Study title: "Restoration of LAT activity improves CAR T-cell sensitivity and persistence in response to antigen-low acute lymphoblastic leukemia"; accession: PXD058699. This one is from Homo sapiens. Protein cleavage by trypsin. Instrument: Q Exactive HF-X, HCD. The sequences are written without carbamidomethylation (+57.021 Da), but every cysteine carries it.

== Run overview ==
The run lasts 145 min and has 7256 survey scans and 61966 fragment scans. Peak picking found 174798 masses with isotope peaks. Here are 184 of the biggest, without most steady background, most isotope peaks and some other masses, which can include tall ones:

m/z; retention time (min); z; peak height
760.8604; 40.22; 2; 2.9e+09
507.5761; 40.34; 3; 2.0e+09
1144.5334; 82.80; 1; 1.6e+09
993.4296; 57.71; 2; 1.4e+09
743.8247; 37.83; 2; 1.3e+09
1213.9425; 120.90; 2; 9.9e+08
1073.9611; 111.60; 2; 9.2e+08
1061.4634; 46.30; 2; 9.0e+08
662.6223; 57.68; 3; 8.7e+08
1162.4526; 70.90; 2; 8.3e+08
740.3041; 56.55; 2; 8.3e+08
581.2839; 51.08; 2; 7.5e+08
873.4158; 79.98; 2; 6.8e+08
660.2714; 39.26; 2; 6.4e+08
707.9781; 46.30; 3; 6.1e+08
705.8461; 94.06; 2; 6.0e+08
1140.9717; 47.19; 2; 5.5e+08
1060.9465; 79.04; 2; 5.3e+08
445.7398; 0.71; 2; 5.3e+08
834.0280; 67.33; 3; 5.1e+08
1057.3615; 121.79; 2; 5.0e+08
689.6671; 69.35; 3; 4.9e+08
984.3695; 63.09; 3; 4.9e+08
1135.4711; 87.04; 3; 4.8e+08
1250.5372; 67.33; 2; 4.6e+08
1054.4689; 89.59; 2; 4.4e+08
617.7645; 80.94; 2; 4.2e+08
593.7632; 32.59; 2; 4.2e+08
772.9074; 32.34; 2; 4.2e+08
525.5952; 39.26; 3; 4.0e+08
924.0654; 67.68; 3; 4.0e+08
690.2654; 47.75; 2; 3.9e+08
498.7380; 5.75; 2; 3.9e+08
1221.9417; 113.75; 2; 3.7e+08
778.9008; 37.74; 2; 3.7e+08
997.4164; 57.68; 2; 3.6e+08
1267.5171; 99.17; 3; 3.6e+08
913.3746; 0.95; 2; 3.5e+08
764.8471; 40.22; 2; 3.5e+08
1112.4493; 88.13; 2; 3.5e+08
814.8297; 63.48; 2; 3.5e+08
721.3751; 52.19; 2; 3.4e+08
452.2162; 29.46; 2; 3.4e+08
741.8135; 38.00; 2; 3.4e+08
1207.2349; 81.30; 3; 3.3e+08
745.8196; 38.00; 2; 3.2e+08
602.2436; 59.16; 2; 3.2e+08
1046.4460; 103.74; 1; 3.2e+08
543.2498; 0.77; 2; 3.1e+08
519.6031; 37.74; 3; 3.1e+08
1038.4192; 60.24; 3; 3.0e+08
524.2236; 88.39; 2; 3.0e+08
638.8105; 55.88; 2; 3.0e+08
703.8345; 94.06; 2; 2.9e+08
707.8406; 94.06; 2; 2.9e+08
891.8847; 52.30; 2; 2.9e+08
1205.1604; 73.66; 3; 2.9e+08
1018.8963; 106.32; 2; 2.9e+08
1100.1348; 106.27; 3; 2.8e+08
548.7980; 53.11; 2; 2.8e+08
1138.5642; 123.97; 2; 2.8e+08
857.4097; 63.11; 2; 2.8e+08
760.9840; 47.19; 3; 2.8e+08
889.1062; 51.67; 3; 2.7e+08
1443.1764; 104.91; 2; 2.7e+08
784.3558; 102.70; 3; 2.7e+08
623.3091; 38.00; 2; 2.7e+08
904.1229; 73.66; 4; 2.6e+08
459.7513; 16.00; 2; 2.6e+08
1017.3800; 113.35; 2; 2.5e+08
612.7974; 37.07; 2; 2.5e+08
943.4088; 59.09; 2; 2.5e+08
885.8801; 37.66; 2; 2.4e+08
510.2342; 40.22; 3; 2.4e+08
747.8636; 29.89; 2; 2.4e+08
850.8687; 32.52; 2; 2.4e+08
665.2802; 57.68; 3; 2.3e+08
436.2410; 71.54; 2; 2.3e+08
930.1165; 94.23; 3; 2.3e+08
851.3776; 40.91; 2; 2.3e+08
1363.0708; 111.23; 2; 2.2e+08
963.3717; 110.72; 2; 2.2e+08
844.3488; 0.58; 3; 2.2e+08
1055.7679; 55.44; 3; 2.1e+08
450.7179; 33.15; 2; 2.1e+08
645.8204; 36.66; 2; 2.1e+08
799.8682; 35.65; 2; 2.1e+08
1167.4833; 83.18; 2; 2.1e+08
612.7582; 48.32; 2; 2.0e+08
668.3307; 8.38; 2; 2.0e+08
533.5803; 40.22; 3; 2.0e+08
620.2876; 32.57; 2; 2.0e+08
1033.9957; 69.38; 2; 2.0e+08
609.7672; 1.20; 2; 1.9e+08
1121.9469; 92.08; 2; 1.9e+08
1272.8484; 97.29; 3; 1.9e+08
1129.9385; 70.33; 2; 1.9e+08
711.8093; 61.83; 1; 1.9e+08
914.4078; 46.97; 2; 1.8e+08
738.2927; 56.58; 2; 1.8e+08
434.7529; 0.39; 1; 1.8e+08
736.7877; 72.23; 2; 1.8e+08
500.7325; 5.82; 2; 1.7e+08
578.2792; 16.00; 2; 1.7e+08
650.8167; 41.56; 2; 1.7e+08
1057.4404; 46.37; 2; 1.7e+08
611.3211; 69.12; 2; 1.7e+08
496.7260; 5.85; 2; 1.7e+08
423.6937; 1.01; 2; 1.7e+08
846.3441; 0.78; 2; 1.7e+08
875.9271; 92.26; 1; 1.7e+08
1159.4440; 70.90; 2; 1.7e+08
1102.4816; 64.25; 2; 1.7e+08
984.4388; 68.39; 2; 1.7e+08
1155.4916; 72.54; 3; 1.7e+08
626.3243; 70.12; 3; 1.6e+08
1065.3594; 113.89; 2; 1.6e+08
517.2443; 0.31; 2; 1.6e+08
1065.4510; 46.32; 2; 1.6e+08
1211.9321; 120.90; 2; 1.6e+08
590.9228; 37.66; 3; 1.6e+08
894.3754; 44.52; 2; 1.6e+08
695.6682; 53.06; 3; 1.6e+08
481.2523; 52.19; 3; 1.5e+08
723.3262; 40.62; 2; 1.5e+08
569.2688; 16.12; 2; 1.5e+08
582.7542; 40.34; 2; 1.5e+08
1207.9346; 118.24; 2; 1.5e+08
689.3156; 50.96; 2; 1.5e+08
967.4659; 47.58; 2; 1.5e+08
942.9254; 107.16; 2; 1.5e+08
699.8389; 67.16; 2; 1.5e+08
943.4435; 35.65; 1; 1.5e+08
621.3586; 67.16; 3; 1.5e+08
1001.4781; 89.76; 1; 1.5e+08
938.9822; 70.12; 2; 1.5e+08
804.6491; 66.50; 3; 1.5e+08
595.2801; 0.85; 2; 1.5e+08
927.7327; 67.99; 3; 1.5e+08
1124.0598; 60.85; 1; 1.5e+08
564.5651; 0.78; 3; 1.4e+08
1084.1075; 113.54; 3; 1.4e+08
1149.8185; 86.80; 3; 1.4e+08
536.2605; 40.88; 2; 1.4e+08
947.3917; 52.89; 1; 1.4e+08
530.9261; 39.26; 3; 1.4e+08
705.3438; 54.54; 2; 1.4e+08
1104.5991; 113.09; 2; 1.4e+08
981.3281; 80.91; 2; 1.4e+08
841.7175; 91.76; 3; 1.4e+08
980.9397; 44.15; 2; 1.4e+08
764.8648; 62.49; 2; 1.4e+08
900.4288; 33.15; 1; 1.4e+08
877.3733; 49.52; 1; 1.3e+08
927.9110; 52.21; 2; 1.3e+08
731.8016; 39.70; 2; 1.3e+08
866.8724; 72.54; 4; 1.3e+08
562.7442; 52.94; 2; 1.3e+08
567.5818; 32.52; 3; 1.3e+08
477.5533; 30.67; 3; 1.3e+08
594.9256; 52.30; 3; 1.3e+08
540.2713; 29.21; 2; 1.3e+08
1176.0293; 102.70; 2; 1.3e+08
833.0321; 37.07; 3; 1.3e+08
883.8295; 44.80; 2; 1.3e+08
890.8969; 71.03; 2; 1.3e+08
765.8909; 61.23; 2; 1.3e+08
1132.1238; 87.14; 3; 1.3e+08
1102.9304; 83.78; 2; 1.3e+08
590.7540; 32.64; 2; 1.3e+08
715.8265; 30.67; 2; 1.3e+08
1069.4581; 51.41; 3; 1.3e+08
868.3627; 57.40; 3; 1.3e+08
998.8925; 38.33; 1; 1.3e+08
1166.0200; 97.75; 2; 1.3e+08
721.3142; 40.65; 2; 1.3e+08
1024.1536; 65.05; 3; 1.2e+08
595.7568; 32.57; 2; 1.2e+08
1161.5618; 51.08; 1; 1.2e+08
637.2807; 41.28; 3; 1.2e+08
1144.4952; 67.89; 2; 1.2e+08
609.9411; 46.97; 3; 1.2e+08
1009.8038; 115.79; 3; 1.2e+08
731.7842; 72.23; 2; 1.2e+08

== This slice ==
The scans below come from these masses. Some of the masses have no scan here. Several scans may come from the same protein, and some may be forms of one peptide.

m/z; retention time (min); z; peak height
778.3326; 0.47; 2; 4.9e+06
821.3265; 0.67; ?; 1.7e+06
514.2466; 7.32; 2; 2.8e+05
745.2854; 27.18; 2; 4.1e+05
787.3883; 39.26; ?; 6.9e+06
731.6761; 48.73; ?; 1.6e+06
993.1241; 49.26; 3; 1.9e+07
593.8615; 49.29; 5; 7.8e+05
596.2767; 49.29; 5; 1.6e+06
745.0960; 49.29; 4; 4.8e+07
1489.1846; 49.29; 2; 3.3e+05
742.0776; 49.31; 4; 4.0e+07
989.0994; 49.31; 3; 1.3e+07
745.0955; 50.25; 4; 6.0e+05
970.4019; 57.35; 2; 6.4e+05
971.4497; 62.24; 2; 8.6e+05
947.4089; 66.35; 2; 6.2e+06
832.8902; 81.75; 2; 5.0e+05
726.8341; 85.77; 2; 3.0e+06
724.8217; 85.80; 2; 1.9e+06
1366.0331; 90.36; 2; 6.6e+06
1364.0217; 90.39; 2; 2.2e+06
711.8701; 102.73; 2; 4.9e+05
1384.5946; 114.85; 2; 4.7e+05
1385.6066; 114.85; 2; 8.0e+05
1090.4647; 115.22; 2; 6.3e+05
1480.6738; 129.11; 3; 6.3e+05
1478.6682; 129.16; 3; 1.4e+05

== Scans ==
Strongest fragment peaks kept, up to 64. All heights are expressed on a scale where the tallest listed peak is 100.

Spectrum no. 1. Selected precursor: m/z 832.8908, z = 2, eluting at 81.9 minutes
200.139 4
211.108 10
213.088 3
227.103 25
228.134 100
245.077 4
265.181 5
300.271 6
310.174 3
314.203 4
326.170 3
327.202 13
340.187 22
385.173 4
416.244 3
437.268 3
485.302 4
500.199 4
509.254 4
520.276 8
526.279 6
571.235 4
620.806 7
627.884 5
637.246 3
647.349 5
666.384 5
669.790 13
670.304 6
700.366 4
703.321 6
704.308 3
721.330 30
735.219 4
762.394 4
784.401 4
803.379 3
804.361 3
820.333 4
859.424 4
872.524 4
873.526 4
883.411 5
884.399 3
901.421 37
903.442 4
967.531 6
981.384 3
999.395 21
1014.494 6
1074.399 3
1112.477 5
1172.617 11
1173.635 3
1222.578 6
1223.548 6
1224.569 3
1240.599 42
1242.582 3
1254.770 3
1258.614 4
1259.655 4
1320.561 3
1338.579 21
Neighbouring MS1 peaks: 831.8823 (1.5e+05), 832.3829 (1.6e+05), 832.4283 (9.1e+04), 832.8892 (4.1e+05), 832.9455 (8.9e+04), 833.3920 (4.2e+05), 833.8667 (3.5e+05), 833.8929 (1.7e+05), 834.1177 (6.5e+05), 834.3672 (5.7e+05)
Labelled peaks: y2 265.181, y4 509.254, y6 721.330, y8 999.395, y8++ 500.199, y9 1112.477, y11 1338.579, y11++ 669.790, b2 228.134, b3 327.202, b6 666.384, y6-H2O 703.321, y6-NH3 704.308, y7-H3PO4 804.361, y8-H3PO4 901.421, y8-H2O 981.384, y9-H3PO4 1014.494, y11-H3PO4 1240.599, y11-H2O 1320.561, y11-H3PO4++ 620.806, b2-NH3 211.108, b3-NH3 310.174, a2 200.139, PD internal 213.088, PE internal 227.103, DE internal 245.077, VPE internal 326.170, PEL internal 340.187, PT(+79.97)PDED internal 735.219
Possible peptides: {"INVPELPT(+79.97)PDEDNK(+4.03)": 0.99}
Protein: Centromere/kinetochore protein zw10 homolog (ZW10, O43264)

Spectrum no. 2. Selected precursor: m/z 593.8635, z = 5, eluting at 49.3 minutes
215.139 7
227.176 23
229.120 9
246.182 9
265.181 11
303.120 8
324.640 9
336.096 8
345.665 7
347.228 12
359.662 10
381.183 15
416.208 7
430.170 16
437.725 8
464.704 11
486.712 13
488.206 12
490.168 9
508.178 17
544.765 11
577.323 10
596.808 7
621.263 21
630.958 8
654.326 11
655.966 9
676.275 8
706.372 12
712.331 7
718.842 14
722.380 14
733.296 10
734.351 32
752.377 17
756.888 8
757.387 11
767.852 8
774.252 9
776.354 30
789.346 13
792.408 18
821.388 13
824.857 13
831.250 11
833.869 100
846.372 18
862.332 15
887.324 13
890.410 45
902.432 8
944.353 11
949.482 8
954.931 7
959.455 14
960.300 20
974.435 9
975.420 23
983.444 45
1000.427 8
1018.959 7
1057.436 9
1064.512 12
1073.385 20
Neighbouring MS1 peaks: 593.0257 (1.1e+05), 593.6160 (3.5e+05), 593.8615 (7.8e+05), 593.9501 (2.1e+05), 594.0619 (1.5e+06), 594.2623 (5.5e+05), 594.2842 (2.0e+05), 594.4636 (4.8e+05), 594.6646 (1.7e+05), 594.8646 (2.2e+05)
Labelled peaks: y2 246.182, y3 347.228, y5 577.323, y6 706.372, y7 821.388, y8 949.482, y9 1064.512, y10++ 596.808, y11++ 654.326, y12++ 718.842, y13++ 776.354, y14++ 833.869, y15++ 890.410, y16++ 954.931, y17++ 983.444, y17+++ 655.966, y18++ 1018.959, b2 227.176, b9 1000.427, b10 1057.436, y13-NH3++ 767.852, y14-H2O++ 824.857, y17-H2O++ 974.435, b7-H3PO4 734.351, b8-H3PO4++ 416.208, b9-H3PO4 902.432, b10-H3PO4 959.455, ID internal 229.120, S(+79.97)PA internal 336.096
Possible peptides: {"ILEDHGS(+79.97)PAGEIDDEDKDKDETETVK": 0.99}
Protein: Pericentriolar material 1 protein (PCM1, Q15154)

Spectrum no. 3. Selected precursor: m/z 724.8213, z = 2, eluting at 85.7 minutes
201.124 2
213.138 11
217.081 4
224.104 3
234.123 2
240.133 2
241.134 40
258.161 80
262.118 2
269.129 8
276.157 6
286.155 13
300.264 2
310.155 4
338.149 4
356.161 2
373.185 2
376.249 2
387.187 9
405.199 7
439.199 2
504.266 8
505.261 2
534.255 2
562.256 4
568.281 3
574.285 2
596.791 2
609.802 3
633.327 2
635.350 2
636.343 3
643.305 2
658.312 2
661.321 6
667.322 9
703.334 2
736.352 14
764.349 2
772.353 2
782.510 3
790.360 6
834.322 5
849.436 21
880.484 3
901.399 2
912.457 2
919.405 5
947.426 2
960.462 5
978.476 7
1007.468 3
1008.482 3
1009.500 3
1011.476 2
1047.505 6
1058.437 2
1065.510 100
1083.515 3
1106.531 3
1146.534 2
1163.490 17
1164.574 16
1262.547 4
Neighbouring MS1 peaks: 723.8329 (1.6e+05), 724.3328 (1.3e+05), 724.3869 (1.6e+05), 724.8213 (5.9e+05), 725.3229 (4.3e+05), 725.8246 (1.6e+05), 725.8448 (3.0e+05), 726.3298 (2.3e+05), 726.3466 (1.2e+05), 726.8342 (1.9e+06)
Labelled peaks: y2 276.157, y3 405.199, y4 504.266, y5 667.322, y6 834.322, y7 947.426, y9 1163.490, y10 1262.547, b2 286.155, b3 373.185, y3-H2O 387.187, y6-H3PO4 736.352, y7-H3PO4 849.436, y8-H3PO4 978.476, y8-H2O 1058.437, y9-H3PO4 1065.510, y10-H3PO4 1164.574, a2 258.161, SE internal 217.081
Possible peptides: {"WVSELS(+79.97)YVEEK": 0.99}
Protein: Pericentriolar material 1 protein (PCM1, Q15154)

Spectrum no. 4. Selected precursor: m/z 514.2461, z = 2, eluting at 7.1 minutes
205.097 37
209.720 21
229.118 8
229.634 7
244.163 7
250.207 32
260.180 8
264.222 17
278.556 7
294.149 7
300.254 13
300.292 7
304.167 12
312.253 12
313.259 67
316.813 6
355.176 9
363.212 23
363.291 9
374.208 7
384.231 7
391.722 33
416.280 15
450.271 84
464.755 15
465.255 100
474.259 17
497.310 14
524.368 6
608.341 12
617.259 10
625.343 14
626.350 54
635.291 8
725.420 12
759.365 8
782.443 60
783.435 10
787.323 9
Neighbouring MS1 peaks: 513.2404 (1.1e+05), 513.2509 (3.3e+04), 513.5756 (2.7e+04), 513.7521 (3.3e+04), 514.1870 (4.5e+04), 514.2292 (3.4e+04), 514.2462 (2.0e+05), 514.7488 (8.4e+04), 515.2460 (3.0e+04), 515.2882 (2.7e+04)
Labelled peaks: y2 313.259, b2 205.097, b3 304.167, y4-H3PO4 497.310, y5-H3PO4 626.350, y6-H3PO4 725.420, y6-H3PO4++ 363.212, y7-H3PO4 782.443, y7-H3PO4++ 391.722, b6-H3PO4 617.259, p-H3PO4++ 465.255, VE internal 229.118
Possible peptides: {"FGVES(+79.97)DK(+4.03)R(+6.02)": 0.99}
Protein: Pericentriolar material 1 protein (PCM1, Q15154)

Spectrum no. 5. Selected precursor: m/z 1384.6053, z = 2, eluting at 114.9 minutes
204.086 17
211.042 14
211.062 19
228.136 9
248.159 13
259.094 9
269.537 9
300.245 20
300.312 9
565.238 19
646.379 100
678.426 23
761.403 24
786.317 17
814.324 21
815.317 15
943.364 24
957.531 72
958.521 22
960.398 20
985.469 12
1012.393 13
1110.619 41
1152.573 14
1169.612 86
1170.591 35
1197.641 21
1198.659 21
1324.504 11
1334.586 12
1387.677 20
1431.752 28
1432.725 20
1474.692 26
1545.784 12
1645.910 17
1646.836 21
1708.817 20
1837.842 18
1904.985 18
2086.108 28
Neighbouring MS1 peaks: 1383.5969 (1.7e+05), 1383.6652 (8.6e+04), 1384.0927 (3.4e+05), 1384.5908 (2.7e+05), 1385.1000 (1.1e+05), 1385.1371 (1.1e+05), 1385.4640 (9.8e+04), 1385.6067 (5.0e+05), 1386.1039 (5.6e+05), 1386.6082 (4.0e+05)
Labelled peaks: y2 248.159, y6 646.379, y7 761.403, y9 957.531, y11 1169.612, y13 1387.677, y14 1474.692, y16 1708.817, y17 1837.842, y11-NH3 1152.573, b8-H3PO4 960.398, p-H3PO4++ 1334.586, EE internal 259.094
Possible peptides: {"QFDEES(+79.97)LESFSSMPDPVDPTTVTK with an M+2 precursor": 0.90}
Protein: Pericentriolar material 1 protein (PCM1, Q15154)

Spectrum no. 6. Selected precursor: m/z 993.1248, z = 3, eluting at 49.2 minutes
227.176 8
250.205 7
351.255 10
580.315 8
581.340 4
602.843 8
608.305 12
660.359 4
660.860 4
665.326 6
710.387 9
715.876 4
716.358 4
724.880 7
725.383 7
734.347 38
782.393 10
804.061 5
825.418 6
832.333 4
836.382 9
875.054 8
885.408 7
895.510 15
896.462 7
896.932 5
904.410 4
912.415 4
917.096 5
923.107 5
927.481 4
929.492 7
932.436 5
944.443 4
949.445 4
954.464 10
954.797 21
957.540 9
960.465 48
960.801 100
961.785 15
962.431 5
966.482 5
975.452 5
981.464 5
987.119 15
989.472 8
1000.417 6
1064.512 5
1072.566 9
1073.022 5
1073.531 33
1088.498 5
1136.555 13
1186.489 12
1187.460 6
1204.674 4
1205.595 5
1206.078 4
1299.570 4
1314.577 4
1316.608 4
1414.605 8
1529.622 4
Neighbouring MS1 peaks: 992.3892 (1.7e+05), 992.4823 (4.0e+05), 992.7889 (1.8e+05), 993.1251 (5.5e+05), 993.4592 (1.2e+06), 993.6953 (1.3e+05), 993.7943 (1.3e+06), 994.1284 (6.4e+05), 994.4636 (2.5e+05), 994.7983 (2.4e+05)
Compared with scan 2, this peptide measures about 12.07 Da heavier. The peaks in common include scan 2's b2 and b9. Moved by the same mass, divided by the ion's charge: that scan's y10++ to 602.843, y11++ to 660.359, y12++ to 724.880, y13++ to 782.393, y15++ to 896.462.
Labelled peaks: y2 250.205, y3 351.255, y5 581.340, y6 710.387, y7 825.418, y8 957.540, y9 1072.566, y10 1204.674, y10++ 602.843, y11++ 660.359, y12++ 724.880, y13++ 782.393, y15++ 896.462, y17++ 989.472, y19++ 1073.531, b2 227.176, b5 608.305, b6 665.326, b7 832.333, b9 1000.417, b11 1186.489, b12 1299.570, b13 1414.605, b14 1529.622, y12-H2O++ 715.876, y12-NH3++ 716.358, y19-H2O++ 1064.512, y21-H3PO4++ 1136.555, b7-H3PO4 734.347, b11-H3PO4 1088.498, b13-H3PO4 1316.608, b17-H3PO4++ 904.410, p-H3PO4+++ 960.465, p-H2O+++ 987.119, y11++ M+1 660.860, y12++ M+1 725.383, p-H3PO4+++ M+1 960.801
Possible peptides: {"ILEDHGS(+79.97)PAGEIDDEDK(+4.03)DK(+4.03)DETETVK(+4.03)": 0.99}
Protein: Pericentriolar material 1 protein (PCM1, Q15154)

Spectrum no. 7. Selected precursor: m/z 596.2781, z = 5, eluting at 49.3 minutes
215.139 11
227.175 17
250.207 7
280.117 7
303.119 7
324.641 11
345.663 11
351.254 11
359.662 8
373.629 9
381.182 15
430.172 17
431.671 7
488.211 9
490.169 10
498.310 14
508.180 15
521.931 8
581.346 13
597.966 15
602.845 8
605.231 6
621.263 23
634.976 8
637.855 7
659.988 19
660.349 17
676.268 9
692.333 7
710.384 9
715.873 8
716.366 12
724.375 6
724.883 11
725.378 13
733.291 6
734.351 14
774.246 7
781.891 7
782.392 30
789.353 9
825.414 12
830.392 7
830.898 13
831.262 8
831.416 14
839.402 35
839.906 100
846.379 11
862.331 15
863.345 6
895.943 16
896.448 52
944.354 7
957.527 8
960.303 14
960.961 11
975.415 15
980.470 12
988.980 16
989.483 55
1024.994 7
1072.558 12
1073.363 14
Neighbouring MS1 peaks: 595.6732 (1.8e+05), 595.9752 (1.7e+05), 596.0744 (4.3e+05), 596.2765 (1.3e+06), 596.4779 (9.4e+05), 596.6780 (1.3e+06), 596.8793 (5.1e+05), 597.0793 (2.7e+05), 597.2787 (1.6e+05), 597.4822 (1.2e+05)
Same neutral mass as scan 6, at another charge and at about the same time. Shared peaks include that scan's y8, y9, y10++, y11++, y12++, y13++, y15++ and y17++.
Labelled peaks: y2 250.207, y3 351.254, y5 581.346, y6 710.384, y7 825.414, y8 957.527, y9 1072.558, y10++ 602.845, y11++ 660.349, y12++ 724.883, y13++ 782.392, y13+++ 521.931, y14++ 839.906, y15++ 896.448, y15+++ 597.966, y16++ 960.961, y17++ 989.483, y17+++ 659.988, y18++ 1024.994, b2 227.175, y12-H2O++ 715.873, y12-NH3++ 716.366, y14-H2O++ 830.898, y17-H2O++ 980.470, b7-H3PO4 734.351
Possible peptides: {"ILEDHGS(+79.97)PAGEIDDEDK(+4.03)DK(+4.03)DETETVK(+4.03)": 0.99}
Protein: Pericentriolar material 1 protein (PCM1, Q15154)

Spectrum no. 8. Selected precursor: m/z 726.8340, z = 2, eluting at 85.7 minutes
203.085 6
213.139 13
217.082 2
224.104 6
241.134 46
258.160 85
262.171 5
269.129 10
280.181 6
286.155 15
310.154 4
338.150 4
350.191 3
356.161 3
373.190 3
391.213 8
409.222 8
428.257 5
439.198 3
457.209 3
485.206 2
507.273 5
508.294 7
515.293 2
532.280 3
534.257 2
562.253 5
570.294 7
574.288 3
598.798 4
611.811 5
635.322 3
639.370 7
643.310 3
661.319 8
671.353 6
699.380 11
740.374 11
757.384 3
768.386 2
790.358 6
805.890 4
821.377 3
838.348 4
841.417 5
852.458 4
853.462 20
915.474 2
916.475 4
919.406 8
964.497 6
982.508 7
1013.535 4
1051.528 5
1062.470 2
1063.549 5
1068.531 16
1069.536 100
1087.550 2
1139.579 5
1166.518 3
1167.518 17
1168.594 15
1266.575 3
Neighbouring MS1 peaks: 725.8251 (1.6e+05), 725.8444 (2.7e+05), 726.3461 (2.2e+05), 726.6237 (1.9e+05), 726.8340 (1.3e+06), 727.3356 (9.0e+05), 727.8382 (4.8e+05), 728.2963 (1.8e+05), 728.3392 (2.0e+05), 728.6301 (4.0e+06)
Compared with scan 3, the neutral mass is about 4.03 Da heavier. The peaks in common include that scan's b2 and b3. Shifted by that mass: that scan's y2 to 280.181, y3 to 409.222, y4 to 508.294, y5 to 671.353, y6 to 838.348.
Labelled peaks: y2 280.181, y3 409.222, y4 508.294, y5 671.353, y6 838.348, y9 1167.518, y10 1266.575, b2 286.155, b3 373.190, y2-H2O 262.171, y3-H2O 391.213, y6-H3PO4 740.374, y7-H3PO4 853.462, y8-H3PO4 982.508, y8-H2O 1062.470, y9-H3PO4 1069.536, y10-H3PO4 1168.594, a2 258.160, SE internal 217.082
Possible peptides: {"WVSELS(+79.97)YVEEK(+4.03)": 0.99}
Protein: Pericentriolar material 1 protein (PCM1, Q15154)

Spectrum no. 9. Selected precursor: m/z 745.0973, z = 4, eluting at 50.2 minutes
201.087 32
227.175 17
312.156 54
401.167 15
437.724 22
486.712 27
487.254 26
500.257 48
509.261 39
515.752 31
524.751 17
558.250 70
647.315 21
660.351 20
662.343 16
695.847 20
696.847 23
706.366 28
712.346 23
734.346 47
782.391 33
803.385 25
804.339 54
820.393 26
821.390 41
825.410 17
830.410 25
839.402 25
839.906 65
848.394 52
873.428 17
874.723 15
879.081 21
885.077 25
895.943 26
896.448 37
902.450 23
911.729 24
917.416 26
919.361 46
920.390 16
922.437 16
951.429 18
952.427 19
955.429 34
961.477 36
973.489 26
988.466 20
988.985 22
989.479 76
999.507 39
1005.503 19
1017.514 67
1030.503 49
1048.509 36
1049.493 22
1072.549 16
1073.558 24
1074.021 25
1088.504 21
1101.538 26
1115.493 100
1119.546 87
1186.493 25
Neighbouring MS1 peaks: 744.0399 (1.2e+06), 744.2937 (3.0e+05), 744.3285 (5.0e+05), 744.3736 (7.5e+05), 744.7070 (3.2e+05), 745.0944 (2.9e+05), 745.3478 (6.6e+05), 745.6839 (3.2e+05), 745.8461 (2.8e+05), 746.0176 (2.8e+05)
The same neutral mass as scan 7, in a different charge state. The peaks in common include that scan's b2, y7, y11++, y13++, y14++, y15++ and y17++.
Labelled peaks: y7 825.410, y11++ 660.351, y13++ 782.391, y14++ 839.906, y15++ 896.448, y17++ 989.479, y23+++ 874.723, y25+++ 955.429, b2 227.175, b6-H2O 647.315, b7-H3PO4 734.346, b11-H3PO4 1088.504
Possible peptides: {"ILEDHGS(+79.97)PAGEIDDEDK(+4.03)DK(+4.03)DETETVK(+4.03)": 0.90}
Protein: Pericentriolar material 1 protein (PCM1, Q15154)

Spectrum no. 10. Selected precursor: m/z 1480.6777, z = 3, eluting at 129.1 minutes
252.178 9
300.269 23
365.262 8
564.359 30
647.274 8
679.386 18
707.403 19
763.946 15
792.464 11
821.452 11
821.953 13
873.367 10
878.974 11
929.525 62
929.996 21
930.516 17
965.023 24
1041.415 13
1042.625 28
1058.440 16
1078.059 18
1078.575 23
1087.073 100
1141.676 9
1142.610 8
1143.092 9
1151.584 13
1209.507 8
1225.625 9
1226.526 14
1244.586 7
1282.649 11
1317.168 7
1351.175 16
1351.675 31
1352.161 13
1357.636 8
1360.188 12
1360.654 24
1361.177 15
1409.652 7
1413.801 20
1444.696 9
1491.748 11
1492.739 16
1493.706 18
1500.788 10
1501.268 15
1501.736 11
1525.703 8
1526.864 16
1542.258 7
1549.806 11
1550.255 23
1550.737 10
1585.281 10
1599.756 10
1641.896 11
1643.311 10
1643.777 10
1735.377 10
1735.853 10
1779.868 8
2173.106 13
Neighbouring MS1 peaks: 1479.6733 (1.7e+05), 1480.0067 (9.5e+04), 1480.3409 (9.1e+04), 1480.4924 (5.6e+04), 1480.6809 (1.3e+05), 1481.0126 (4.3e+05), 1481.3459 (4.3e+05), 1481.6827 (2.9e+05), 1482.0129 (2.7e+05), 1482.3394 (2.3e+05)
Labelled peaks: y2 252.178, y3 365.262, y5 564.359, y6 679.386, y7 792.464, y8 929.525, y9 1042.625, y10 1141.676, y13 1413.801, y13++ 707.403, y14 1526.864, y14++ 763.946, y15 1641.896, y15++ 821.452, y16++ 878.974, y18++ 965.023, y20 2173.106, y20++ 1087.073, y21++ 1151.584, b8 873.367, b10 1058.440, b13 1357.636, y20-H2O++ 1078.059, y20-NH3++ 1078.575, y21-NH3++ 1143.092, y25-H3PO4++ 1360.188, b10-NH3 1041.415, b12-H2O 1226.526, b15-H3PO4 1525.703, PFATDD internal 647.274, y15++ M+1 821.953
Possible peptides: {"ISEQNDADNASVLS(+79.97)VSS(+79.97)NFEPFATDDLGNTVIHLDQALAR(+6.02)": 0.40, "ISEQNDADNASVLS(+79.97)VS(+79.97)SNFEPFATDDLGNTVIHLDQALAR(+6.02)": 0.25, "ISEQNDADNASVLSVS(+79.97)S(+79.97)NFEPFATDDLGNTVIHLDQALAR(+6.02)": 0.15, "ISEQNDADNAS(+79.97)VLSVSS(+79.97)NFEPFATDDLGNTVIHLDQALAR(+6.02)": 0.05}
Protein: Pericentriolar material 1 protein (PCM1, Q15154)

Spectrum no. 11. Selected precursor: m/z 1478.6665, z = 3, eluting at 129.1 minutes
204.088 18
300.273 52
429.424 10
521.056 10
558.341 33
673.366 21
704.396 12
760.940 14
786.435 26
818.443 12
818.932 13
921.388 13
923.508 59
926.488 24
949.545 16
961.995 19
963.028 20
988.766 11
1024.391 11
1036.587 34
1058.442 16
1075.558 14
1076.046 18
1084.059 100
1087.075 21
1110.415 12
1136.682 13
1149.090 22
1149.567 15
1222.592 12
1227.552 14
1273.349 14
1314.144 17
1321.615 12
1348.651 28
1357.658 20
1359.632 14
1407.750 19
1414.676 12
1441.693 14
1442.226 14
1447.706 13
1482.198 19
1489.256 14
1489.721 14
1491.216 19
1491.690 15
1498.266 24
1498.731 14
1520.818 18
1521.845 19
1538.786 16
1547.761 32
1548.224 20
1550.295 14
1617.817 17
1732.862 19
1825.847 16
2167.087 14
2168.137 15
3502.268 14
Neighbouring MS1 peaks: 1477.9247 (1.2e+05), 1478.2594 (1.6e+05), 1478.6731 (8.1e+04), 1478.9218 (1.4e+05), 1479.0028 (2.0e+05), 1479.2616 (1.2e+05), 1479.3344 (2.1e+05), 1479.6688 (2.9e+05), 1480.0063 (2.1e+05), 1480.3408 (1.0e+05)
Labelled peaks: y5 558.341, y6 673.366, y7 786.435, y8 923.508, y9 1036.587, y13 1407.750, y13++ 704.396, y14++ 760.940, y15++ 818.443, y17++ 926.488, y18++ 961.995, y20 2167.087, y20++ 1084.059, b10 1058.442, y20-NH3++ 1075.558
Possible peptides: {"ISEQNDADNASVLS(+79.97)VSS(+79.97)NFEPFATDDLGNTVIHLDQALAR": 0.15, "ISEQNDADNASVLS(+79.97)VS(+79.97)SNFEPFATDDLGNTVIHLDQALAR": 0.15, "ISEQNDADNASVLSVS(+79.97)S(+79.97)NFEPFATDDLGNTVIHLDQALAR": 0.10, "ISEQNDADNAS(+79.97)VLS(+79.97)VSSNFEPFATDDLGNTVIHLDQALAR": 0.10}
Protein: Pericentriolar material 1 protein (PCM1, Q15154), if the peptide is right

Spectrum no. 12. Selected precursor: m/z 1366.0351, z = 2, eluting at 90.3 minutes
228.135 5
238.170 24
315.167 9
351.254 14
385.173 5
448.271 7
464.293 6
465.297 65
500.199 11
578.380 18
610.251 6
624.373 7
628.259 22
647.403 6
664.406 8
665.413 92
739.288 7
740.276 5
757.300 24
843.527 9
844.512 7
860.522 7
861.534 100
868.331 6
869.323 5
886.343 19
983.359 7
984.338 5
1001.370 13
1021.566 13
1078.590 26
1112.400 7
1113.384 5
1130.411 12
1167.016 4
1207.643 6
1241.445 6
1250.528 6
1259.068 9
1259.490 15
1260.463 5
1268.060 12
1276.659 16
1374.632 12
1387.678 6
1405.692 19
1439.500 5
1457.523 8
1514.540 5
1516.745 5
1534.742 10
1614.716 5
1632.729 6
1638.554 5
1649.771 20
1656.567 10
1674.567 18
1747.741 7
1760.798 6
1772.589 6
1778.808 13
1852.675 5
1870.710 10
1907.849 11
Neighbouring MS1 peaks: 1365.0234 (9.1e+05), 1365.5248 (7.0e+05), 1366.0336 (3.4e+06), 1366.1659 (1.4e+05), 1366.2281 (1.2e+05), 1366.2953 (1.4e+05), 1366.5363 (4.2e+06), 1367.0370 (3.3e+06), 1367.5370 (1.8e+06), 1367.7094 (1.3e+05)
Labelled peaks: y2 238.170, y3 351.254, y4 465.297, y5 578.380, y6 665.413, y8 861.534, y9 1021.566, y10 1078.590, y11 1207.643, y12 1374.632, y14 1632.729, y15 1747.741, y4-NH3 448.271, y6-H2O 647.403, y8-H2O 843.527, y8-NH3 844.512, y12-H3PO4 1276.659, y13-H3PO4 1405.692, y14-H3PO4 1534.742, y14-H2O 1614.716, y15-H3PO4 1649.771, y16-H3PO4 1778.808, y17-H3PO4 1907.849, b4-H3PO4 385.173, b5-H3PO4 500.199, b6-H3PO4 628.259, b7-H3PO4 757.300, b8-H3PO4 886.343, b9-H3PO4 1001.370, b10-H3PO4 1130.411, IN internal 228.135, SIN internal 315.167, PVSINL internal 624.373
Possible peptides: {"SDIS(+79.97)DQEEDEES(+79.97)EGCPVSINLSK(+4.03)": 0.85, "S(+79.97)DISDQEEDEES(+79.97)EGCPVSINLSK(+4.03)": 0.10}
Protein: Pericentriolar material 1 protein (PCM1, Q15154)

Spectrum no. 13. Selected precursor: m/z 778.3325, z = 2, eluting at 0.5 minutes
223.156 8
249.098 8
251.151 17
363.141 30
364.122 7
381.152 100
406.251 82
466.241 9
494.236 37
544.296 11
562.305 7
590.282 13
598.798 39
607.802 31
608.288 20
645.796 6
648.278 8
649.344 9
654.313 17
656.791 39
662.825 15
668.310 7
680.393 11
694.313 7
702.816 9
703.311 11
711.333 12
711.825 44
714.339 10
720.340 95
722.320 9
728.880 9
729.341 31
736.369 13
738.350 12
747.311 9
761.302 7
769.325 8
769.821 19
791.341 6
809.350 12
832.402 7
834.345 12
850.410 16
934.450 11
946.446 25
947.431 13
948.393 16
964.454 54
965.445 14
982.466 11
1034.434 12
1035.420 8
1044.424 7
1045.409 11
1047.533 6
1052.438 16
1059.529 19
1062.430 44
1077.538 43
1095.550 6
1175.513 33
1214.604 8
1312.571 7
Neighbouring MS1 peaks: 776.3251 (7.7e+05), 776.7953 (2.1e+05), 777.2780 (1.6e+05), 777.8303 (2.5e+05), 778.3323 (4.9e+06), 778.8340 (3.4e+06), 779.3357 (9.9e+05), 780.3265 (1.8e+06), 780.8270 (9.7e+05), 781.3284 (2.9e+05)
Labelled peaks: y3 406.251, y6 747.311, y7 834.345, y8 948.393, y9 1062.430, y10 1175.513, y11 1312.571, y11++ 656.791, b3 381.152, b4 494.236, b6 722.320, b7 809.350, y5-H3PO4 562.305, y7-H3PO4 736.369, y8-H3PO4 850.410, y9-H3PO4 964.454, y9-H2O 1044.424, y9-NH3 1045.409, y10-H3PO4 1077.538, y11-H3PO4 1214.604, y11-H3PO4++ 607.802, y11-NH3++ 648.278, b3-H2O 363.141, b3-NH3 364.122, b7-H2O 791.341, b10-H3PO4 1052.438, a4 466.241, p-H3PO4++ 729.341, p-H2O++ 769.325, p-NH3++ 769.821, HL-CO internal 223.156, HL internal 251.151
Possible peptides: {"DQHLNNSSSS(+79.97)PQR(+6.02)": 0.90, "DQHLNNSSS(+79.97)SPQR(+6.02)": 0.10}
Protein: Pericentriolar material 1 protein (PCM1, Q15154)

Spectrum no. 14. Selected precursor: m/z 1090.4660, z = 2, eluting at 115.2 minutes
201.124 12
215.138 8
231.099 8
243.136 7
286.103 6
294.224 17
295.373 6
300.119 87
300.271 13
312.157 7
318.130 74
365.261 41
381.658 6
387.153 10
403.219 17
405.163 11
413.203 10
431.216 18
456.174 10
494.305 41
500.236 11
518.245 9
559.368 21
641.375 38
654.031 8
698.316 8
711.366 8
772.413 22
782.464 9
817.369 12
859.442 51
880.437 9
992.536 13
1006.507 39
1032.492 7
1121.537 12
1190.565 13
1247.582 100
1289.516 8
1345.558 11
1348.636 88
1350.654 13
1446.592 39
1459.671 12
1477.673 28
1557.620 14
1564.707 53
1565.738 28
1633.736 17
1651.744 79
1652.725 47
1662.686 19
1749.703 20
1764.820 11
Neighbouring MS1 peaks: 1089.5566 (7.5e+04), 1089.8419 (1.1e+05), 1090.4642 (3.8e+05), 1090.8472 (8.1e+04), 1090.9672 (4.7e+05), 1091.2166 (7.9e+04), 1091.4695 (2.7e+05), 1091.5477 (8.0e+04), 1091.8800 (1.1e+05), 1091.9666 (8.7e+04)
Labelled peaks: y2 294.224, y3 365.261, y4 494.305, y5 641.375, y6 772.413, y7 859.442, y8 1006.507, y9 1121.537, y11 1345.558, y12 1446.592, y14 1662.686, y15 1749.703, b3 318.130, b4 431.216, b5 518.245, y10-H3PO4 1190.565, y11-H3PO4 1247.582, y12-H3PO4 1348.636, y13-H3PO4 1477.673, y13-H2O 1557.620, y14-H3PO4 1564.707, y15-H3PO4 1651.744, y16-H3PO4 1764.820, b3-H2O 300.119, b4-H2O 413.203, b5-H2O 500.236, b8-H2O 817.369, a4 403.219, IS internal 201.124, EI-CO internal 215.138, TE internal 231.099, EI internal 243.136, SSET internal 405.163
Possible peptides: {"STEISSETGS(+79.97)DFSMFEALR(+6.02)": 0.99}
Protein: Pericentriolar material 1 protein (PCM1, Q15154)

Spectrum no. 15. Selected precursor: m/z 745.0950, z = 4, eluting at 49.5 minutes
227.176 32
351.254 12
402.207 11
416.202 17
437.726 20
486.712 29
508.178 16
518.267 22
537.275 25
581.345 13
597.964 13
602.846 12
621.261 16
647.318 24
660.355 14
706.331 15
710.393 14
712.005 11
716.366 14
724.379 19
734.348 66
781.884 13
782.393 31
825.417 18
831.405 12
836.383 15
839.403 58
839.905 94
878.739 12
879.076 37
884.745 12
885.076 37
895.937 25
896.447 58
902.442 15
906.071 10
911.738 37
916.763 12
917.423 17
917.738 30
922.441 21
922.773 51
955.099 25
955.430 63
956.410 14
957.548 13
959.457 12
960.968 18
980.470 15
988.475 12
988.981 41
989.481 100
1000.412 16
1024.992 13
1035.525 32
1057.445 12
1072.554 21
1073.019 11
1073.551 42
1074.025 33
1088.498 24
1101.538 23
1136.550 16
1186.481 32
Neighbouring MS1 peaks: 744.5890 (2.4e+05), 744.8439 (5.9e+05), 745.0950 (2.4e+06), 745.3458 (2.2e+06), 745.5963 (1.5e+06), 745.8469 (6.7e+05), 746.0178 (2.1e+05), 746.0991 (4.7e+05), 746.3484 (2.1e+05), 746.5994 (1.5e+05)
The same neutral mass as scan 6, at another charge and at about the same time. The peaks in common include that scan's y7, y8, y9, y10++, y11++, y13++, y15++ and y17++.
Labelled peaks: y3 351.254, y5 581.345, y6 710.393, y7 825.417, y8 957.548, y9 1072.554, y10++ 602.846, y11++ 660.355, y13++ 782.393, y14++ 839.905, y15++ 896.447, y15+++ 597.964, y16++ 960.968, y17++ 989.481, y18++ 1024.992, y22+++ 836.383, y24+++ 917.738, y25+++ 955.430, b2 227.176, b9 1000.412, b10 1057.445, b11 1186.481, y12-NH3++ 716.366, y17-H2O++ 980.470, y21-H3PO4++ 1136.550, b6-H2O 647.318, b7-H3PO4 734.348, b8-H3PO4 831.405, b8-H3PO4++ 416.202, b9-H3PO4 902.442, b10-H3PO4 959.457, b11-H3PO4 1088.498
Possible peptides: {"ILEDHGS(+79.97)PAGEIDDEDK(+4.03)DK(+4.03)DETETVK(+4.03)": 0.99}
Protein: Pericentriolar material 1 protein (PCM1, Q15154)

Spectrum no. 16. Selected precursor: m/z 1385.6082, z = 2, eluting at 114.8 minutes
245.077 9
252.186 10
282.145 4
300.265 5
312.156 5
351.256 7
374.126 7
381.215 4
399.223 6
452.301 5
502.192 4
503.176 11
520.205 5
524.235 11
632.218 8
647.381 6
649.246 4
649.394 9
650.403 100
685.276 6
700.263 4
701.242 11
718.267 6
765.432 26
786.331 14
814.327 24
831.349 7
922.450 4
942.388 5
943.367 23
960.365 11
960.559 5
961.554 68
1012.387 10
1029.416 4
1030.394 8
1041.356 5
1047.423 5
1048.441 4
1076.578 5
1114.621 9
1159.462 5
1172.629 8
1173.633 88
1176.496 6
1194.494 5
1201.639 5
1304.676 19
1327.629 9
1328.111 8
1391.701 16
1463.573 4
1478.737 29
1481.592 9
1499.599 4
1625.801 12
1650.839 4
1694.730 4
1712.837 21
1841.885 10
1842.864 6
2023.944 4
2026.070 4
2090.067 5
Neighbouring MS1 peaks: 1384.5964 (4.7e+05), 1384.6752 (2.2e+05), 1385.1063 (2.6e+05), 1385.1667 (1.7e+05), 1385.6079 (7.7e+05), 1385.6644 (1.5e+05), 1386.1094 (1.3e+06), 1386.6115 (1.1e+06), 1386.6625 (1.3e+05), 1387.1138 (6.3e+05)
Labelled peaks: y2 252.186, y3 351.256, y4 452.301, y6 650.403, y7 765.432, y9 961.554, y10 1076.578, y11 1173.633, y12 1304.676, y13 1391.701, y14 1478.737, y15 1625.801, y16 1712.837, y17 1841.885, b4 520.205, b5 649.246, b4-H2O 502.192, b4-NH3 503.176, b5-NH3 632.218, b6-H3PO4 718.267, b7-H3PO4 831.349, b8-NH3 1041.356, b9-H3PO4 1047.423, b10-H3PO4 1194.494, b13-H3PO4 1499.599, DE internal 245.077, DPV internal 312.156, PTTV internal 399.223, PDPVD internal 524.235
Possible peptides: {"QFDEES(+79.97)LESFSSMPDPVDPTTVTK(+4.03)": 0.99}
Protein: Pericentriolar material 1 protein (PCM1, Q15154)

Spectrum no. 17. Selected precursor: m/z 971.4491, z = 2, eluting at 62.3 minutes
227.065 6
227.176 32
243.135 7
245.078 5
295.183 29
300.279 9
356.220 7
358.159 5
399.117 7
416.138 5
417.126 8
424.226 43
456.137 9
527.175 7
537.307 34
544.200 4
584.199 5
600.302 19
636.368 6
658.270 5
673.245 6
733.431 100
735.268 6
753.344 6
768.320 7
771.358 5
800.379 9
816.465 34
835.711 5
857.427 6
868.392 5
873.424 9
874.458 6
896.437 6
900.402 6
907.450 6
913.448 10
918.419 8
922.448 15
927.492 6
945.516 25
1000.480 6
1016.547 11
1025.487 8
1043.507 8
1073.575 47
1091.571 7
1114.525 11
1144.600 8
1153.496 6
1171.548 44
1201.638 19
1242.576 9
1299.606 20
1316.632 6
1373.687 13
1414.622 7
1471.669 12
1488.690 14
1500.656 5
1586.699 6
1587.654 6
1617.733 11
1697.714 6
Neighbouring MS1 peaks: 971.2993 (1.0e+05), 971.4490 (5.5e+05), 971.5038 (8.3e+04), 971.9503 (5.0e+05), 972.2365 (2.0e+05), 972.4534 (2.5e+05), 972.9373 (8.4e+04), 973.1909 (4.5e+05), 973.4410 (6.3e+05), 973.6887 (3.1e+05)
Labelled peaks: y2 295.183, y3 424.226, y4 537.307, y5 636.368, y6 733.431, y8 1043.507, y9 1114.525, y10 1171.548, y11 1242.576, y12 1299.606, y13 1414.622, y14 1471.669, y15 1586.699, b2 227.176, b3 356.220, b8 771.358, y7-H3PO4 816.465, y7-H2O 896.437, y8-H3PO4 945.516, y8-H2O 1025.487, y9-H3PO4 1016.547, y10-H3PO4 1073.575, y11-H3PO4 1144.600, y12-H3PO4 1201.638, y13-H3PO4 1316.632, y14-H3PO4 1373.687, y15-H3PO4 1488.690, y16-H3PO4 1617.733, y16-H2O 1697.714, b8-H2O 753.344, b15-H2O 1500.656, p-H3PO4++ 922.448, ED-H2O internal 227.065, IE internal 243.135, ED internal 245.078, IED internal 358.159, EDGD internal 417.126
Possible peptides: {"IIEDGDGAGAET(+79.97)PVIENR(+6.02)": 0.99}
Protein: a variant or close relative of Pericentriolar material 1 protein (PCM1, Q15154)

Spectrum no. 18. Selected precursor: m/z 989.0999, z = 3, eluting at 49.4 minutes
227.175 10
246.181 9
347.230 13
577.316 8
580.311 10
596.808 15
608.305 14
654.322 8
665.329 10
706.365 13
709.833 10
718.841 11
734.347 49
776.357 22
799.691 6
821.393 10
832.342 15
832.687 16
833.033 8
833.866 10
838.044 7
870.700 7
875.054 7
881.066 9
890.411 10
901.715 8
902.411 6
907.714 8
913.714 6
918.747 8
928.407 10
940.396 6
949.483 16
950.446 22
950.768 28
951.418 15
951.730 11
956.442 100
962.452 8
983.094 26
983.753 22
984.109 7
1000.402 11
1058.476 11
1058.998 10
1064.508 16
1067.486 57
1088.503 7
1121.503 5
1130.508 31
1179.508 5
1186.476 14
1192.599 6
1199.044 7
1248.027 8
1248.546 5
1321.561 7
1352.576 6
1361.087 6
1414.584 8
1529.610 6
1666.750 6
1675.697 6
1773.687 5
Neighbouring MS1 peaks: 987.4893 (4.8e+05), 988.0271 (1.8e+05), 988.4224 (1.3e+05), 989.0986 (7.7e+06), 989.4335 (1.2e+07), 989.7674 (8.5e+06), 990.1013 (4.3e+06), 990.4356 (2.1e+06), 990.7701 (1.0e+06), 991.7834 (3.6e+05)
Same neutral mass as scan 2, at another charge and at about the same time. Shared peaks include scan 2's y8, y9, y10++, y11++, y12++, y13++, y14++ and y15++.
Labelled peaks: y2 246.181, y3 347.230, y5 577.316, y6 706.365, y7 821.393, y8 949.483, y9 1064.508, y10 1192.599, y10++ 596.808, y11++ 654.322, y12++ 718.841, y13++ 776.357, y14 1666.750, y14++ 833.866, y15++ 890.411, y19++ 1067.486, y21++ 1179.508, y22++ 1248.027, y23+++ 870.700, y24+++ 913.714, b2 227.175, b5 608.305, b6 665.329, b9 1000.402, b11 1186.476, b13 1414.584, b14 1529.610, b16 1773.687, y12-H2O++ 709.833, y19-H2O++ 1058.476, y21-H3PO4++ 1130.508, y22-H3PO4++ 1199.044, b7-H3PO4 734.347, b11-H3PO4 1088.503, b16-H3PO4 1675.697, b17-H3PO4++ 902.411, b25-H3PO4++ 1361.087, a5 580.311, p-H3PO4+++ 956.442, p-H2O+++ 983.094
Possible peptides: {"ILEDHGS(+79.97)PAGEIDDEDKDKDETETVK": 0.99}
Protein: Pericentriolar material 1 protein (PCM1, Q15154)

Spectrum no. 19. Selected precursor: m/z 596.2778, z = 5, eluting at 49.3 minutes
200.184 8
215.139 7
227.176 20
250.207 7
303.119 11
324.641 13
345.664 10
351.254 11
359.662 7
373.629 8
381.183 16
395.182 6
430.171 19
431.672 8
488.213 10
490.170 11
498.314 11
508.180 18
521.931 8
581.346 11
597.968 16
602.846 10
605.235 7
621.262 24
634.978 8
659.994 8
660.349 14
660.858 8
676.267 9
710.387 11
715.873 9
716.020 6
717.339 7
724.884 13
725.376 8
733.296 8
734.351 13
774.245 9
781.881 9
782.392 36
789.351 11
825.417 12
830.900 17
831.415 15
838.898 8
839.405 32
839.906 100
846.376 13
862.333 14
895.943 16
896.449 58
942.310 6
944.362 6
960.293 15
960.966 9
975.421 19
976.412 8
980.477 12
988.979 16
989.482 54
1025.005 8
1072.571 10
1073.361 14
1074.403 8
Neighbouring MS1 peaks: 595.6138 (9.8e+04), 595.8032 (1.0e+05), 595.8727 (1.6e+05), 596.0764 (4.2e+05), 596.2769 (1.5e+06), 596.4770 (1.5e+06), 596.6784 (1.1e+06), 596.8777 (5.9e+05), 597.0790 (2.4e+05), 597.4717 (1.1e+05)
The same neutral mass as scan 6, at another charge and at about the same time. The peaks in common include scan 6's y6, y7, y9, y10++, y12++, y13++, y15++ and y17++.
Labelled peaks: y2 250.207, y3 351.254, y5 581.346, y6 710.387, y7 825.417, y9 1072.571, y10++ 602.846, y12++ 724.884, y13++ 782.392, y13+++ 521.931, y14++ 839.906, y15++ 896.449, y15+++ 597.968, y16++ 960.966, y17++ 989.482, y17+++ 659.994, y18++ 1025.005, y19+++ 716.020, b2 227.176, y12-H2O++ 715.873, y14-H2O++ 830.900, y17-H2O++ 980.477, b7-H3PO4 734.351
Possible peptides: {"ILEDHGS(+79.97)PAGEIDDEDK(+4.03)DK(+4.03)DETETVK(+4.03)": 0.99}
Protein: Pericentriolar material 1 protein (PCM1, Q15154)

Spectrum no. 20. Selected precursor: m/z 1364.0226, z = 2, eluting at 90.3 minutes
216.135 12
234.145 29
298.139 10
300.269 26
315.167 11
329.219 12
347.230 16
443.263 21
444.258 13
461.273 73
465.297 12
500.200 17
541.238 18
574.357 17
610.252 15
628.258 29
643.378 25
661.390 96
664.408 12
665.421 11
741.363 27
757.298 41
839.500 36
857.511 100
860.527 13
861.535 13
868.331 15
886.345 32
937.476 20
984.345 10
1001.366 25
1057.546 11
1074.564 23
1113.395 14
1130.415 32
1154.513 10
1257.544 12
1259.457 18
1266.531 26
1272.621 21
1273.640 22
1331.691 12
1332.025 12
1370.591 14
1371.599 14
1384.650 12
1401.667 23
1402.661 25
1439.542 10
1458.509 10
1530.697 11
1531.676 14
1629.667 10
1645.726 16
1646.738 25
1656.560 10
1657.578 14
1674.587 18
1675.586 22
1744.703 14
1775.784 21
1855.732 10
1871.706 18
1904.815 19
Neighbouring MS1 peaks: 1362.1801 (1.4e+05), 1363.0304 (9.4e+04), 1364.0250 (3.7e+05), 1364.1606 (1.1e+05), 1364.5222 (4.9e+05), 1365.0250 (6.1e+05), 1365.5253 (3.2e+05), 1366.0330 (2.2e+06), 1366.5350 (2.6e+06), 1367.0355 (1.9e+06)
Relative to scan 12, the neutral mass is about 4.03 Da lighter. Moved by the same mass: scan 12's y2 to 234.145, y3 to 347.230, y4 to 461.273, y5 to 574.357, y6 to 661.390.
Labelled peaks: y2 234.145, y3 347.230, y4 461.273, y5 574.357, y6 661.390, y8 857.511, y10 1074.564, y2-H2O 216.135, y3-H2O 329.219, y4-H2O 443.263, y6-H2O 643.378, y8-H2O 839.500, y10-NH3 1057.546, y12-H3PO4 1272.621, y13-H3PO4 1401.667, y16-NH3 1855.732, b3-H3PO4 298.139, b5-H3PO4 500.200, b6-H3PO4 628.258, b7-H3PO4 757.298, b8-H3PO4 886.345, b9-H3PO4 1001.366, b10-H3PO4 1130.415, b11-H3PO4 1259.457, SIN internal 315.167, y13-H3PO4 M+1 1402.661
Possible peptides: {"S(+79.97)DISDQEEDEES(+79.97)EGCPVSINLSK": 0.50, "SDIS(+79.97)DQEEDEES(+79.97)EGCPVSINLSK": 0.25, "S(+79.97)DISDQEEDEESEGCPVS(+79.97)INLSK": 0.15, "SDIS(+79.97)DQEEDEESEGCPVS(+79.97)INLSK": 0.05}
Protein: Pericentriolar material 1 protein (PCM1, Q15154)

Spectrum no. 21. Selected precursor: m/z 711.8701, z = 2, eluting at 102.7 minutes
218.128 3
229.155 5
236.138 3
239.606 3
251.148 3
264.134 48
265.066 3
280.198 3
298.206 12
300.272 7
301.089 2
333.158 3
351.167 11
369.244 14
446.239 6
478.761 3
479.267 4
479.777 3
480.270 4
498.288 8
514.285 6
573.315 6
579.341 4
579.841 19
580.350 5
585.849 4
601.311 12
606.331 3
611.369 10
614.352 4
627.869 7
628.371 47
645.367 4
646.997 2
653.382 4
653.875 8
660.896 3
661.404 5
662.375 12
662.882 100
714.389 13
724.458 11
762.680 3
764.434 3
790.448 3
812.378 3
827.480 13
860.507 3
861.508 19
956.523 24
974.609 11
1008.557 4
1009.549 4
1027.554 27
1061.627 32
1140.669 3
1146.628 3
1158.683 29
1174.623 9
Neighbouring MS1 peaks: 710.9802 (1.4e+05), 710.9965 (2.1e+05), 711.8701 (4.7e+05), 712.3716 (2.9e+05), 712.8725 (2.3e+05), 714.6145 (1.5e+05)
Labelled peaks: y2 298.206, y3 369.244, y4 498.288, y5 611.369, y6 724.458, y7 861.508, y8 974.609, y9 1061.627, y10 1158.683, y10++ 579.841, y11++ 628.371, b7 812.378, y2-H2O 280.198, y4-H2O 480.270, y10-H2O 1140.669, b3-H3PO4 264.134, b4-H3PO4 351.167, b6-H3PO4 601.311, b7-H3PO4 714.389, b8-H3PO4 827.480, b9-H3PO4 956.523, b9-H3PO4++ 478.761, b10-H3PO4 1027.554, b10-H3PO4++ 514.285, b11-H3PO4 1174.623, p-H3PO4++ 662.882, LH internal 251.148, PSLHLL internal 661.404, b9-H3PO4++ M+1 479.267
Possible peptides: {"S(+79.97)PPSLHLLEAFK(+4.03)": 0.99}
Protein: Centriole and centriolar satellite protein OFD1 (OFD1, O75665)

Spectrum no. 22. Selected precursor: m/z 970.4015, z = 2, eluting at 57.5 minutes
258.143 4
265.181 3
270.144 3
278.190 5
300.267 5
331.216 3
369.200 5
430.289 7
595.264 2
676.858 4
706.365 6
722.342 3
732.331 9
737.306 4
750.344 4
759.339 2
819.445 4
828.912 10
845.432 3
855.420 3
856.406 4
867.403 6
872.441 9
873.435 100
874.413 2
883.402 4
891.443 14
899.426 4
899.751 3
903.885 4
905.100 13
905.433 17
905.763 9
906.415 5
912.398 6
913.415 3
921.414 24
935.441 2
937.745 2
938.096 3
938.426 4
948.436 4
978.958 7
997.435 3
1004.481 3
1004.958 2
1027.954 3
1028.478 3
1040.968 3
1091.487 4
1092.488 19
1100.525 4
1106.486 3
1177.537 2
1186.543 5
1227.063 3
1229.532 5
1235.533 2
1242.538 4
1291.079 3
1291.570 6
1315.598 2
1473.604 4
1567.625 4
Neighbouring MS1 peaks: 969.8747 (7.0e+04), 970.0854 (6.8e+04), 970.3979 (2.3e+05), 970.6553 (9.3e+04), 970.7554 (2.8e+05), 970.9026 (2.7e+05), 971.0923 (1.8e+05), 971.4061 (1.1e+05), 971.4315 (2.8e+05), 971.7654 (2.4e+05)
Labelled peaks: y9 1092.488, y10 1229.532, y12 1473.604, y12++ 737.306, y2-NH3 258.143, b3-H3PO4 270.144, b7-H3PO4 750.344, b14-H3PO4 1567.625, p-H3PO4++ 921.414
Possible peptides: {"S(+79.97)SLVDEHPEDAEFEQK": 0.80, "SS(+79.97)LVDEHPEDAEFEQK": 0.10}
Protein: Pericentriolar material 1 protein (PCM1, Q15154)

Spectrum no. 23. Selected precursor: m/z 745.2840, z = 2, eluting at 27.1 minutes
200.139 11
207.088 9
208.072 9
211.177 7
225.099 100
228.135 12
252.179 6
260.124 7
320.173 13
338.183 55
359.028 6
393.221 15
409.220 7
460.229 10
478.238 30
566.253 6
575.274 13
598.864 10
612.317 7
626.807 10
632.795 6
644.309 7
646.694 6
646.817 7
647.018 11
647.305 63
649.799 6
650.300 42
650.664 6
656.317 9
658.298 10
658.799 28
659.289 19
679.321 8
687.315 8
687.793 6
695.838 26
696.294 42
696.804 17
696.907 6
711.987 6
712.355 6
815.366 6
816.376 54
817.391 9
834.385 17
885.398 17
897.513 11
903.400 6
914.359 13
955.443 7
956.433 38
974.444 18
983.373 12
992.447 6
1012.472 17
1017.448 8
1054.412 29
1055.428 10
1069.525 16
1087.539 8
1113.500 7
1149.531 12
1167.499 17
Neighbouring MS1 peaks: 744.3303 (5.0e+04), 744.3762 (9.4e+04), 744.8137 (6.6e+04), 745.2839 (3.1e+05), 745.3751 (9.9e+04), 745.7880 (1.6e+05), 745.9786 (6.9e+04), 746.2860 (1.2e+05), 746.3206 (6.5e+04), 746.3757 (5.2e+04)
Labelled peaks: y3 393.221, y5 650.300, y7 914.359, b2 225.099, b3 338.183, b4 409.220, y7-H3PO4 816.376, y8-H3PO4 983.373, y9-H3PO4 1054.412, y10-H3PO4 1167.499, b2-H2O 207.088, b3-H2O 320.173, b5-H3PO4 478.238, p-H3PO4++ 696.294
Possible peptides: {"SHIAS(+79.97)PS(+79.97)PCPDR(+6.02)": 0.99}
Protein: Centriole and centriolar satellite protein OFD1 (OFD1, O75665)

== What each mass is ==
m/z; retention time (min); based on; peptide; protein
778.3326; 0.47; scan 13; DQHLNNSSSS(+79.97)PQR(+6.02) (site uncertain); PCM1
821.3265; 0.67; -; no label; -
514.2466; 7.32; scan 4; FGVES(+79.97)DK(+4.03)R(+6.02); PCM1
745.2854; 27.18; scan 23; SHIAS(+79.97)PS(+79.97)PCPDR(+6.02); OFD1
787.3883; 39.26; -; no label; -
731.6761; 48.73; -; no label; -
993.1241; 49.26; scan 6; ILEDHGS(+79.97)PAGEIDDEDK(+4.03)DK(+4.03)DETETVK(+4.03); PCM1
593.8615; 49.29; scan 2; ILEDHGS(+79.97)PAGEIDDEDKDKDETETVK; PCM1
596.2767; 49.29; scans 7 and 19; ILEDHGS(+79.97)PAGEIDDEDK(+4.03)DK(+4.03)DETETVK(+4.03); PCM1
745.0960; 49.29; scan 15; ILEDHGS(+79.97)PAGEIDDEDK(+4.03)DK(+4.03)DETETVK(+4.03); PCM1
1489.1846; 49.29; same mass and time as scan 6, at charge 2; ILEDHGS(+79.97)PAGEIDDEDK(+4.03)DK(+4.03)DETETVK(+4.03); PCM1
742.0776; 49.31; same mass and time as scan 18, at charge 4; ILEDHGS(+79.97)PAGEIDDEDKDKDETETVK; PCM1
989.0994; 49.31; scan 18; ILEDHGS(+79.97)PAGEIDDEDKDKDETETVK; PCM1
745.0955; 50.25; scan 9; ILEDHGS(+79.97)PAGEIDDEDK(+4.03)DK(+4.03)DETETVK(+4.03); PCM1
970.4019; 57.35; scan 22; S(+79.97)SLVDEHPEDAEFEQK (site uncertain); PCM1
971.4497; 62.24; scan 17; IIEDGDGAGAET(+79.97)PVIENR(+6.02); a variant or close relative of PCM1
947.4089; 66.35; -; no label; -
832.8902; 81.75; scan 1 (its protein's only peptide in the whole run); INVPELPT(+79.97)PDEDNK(+4.03); ZW10 (rests on one peptide)
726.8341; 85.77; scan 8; WVSELS(+79.97)YVEEK(+4.03); PCM1
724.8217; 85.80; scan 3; WVSELS(+79.97)YVEEK; PCM1
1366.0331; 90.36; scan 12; SDIS(+79.97)DQEEDEES(+79.97)EGCPVSINLSK(+4.03) (site uncertain); PCM1
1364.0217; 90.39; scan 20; S(+79.97)DISDQEEDEES(+79.97)EGCPVSINLSK (site uncertain); PCM1
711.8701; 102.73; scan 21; S(+79.97)PPSLHLLEAFK(+4.03); OFD1
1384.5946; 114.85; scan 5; QFDEES(+79.97)LESFSSMPDPVDPTTVTK with an M+2 precursor; PCM1
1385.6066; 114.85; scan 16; QFDEES(+79.97)LESFSSMPDPVDPTTVTK(+4.03); PCM1
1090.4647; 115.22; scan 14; STEISSETGS(+79.97)DFSMFEALR(+6.02); PCM1
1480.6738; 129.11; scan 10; ISEQNDADNASVLS(+79.97)VSS(+79.97)NFEPFATDDLGNTVIHLDQALAR(+6.02) (site uncertain); PCM1
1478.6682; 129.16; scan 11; ISEQNDADNASVLS(+79.97)VSS(+79.97)NFEPFATDDLGNTVIHLDQALAR (only a guess); PCM1, if the peptide is right

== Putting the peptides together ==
- Scans 2, 3, 4, 5, 6, 7, 8, 9, 10, 12, 13, 14, 15, 16, 17, 18, 19, 20 and 22: 10 peptides of Pericentriolar material 1 protein (PCM1, Q15154) or of its close relatives. Scan 11 may belong here too.
- Scans 21 and 23: 2 peptides of Centriole and centriolar satellite protein OFD1 (OFD1, O75665). These scans cover residues 669-680 and 758-769 of its 1012 residues.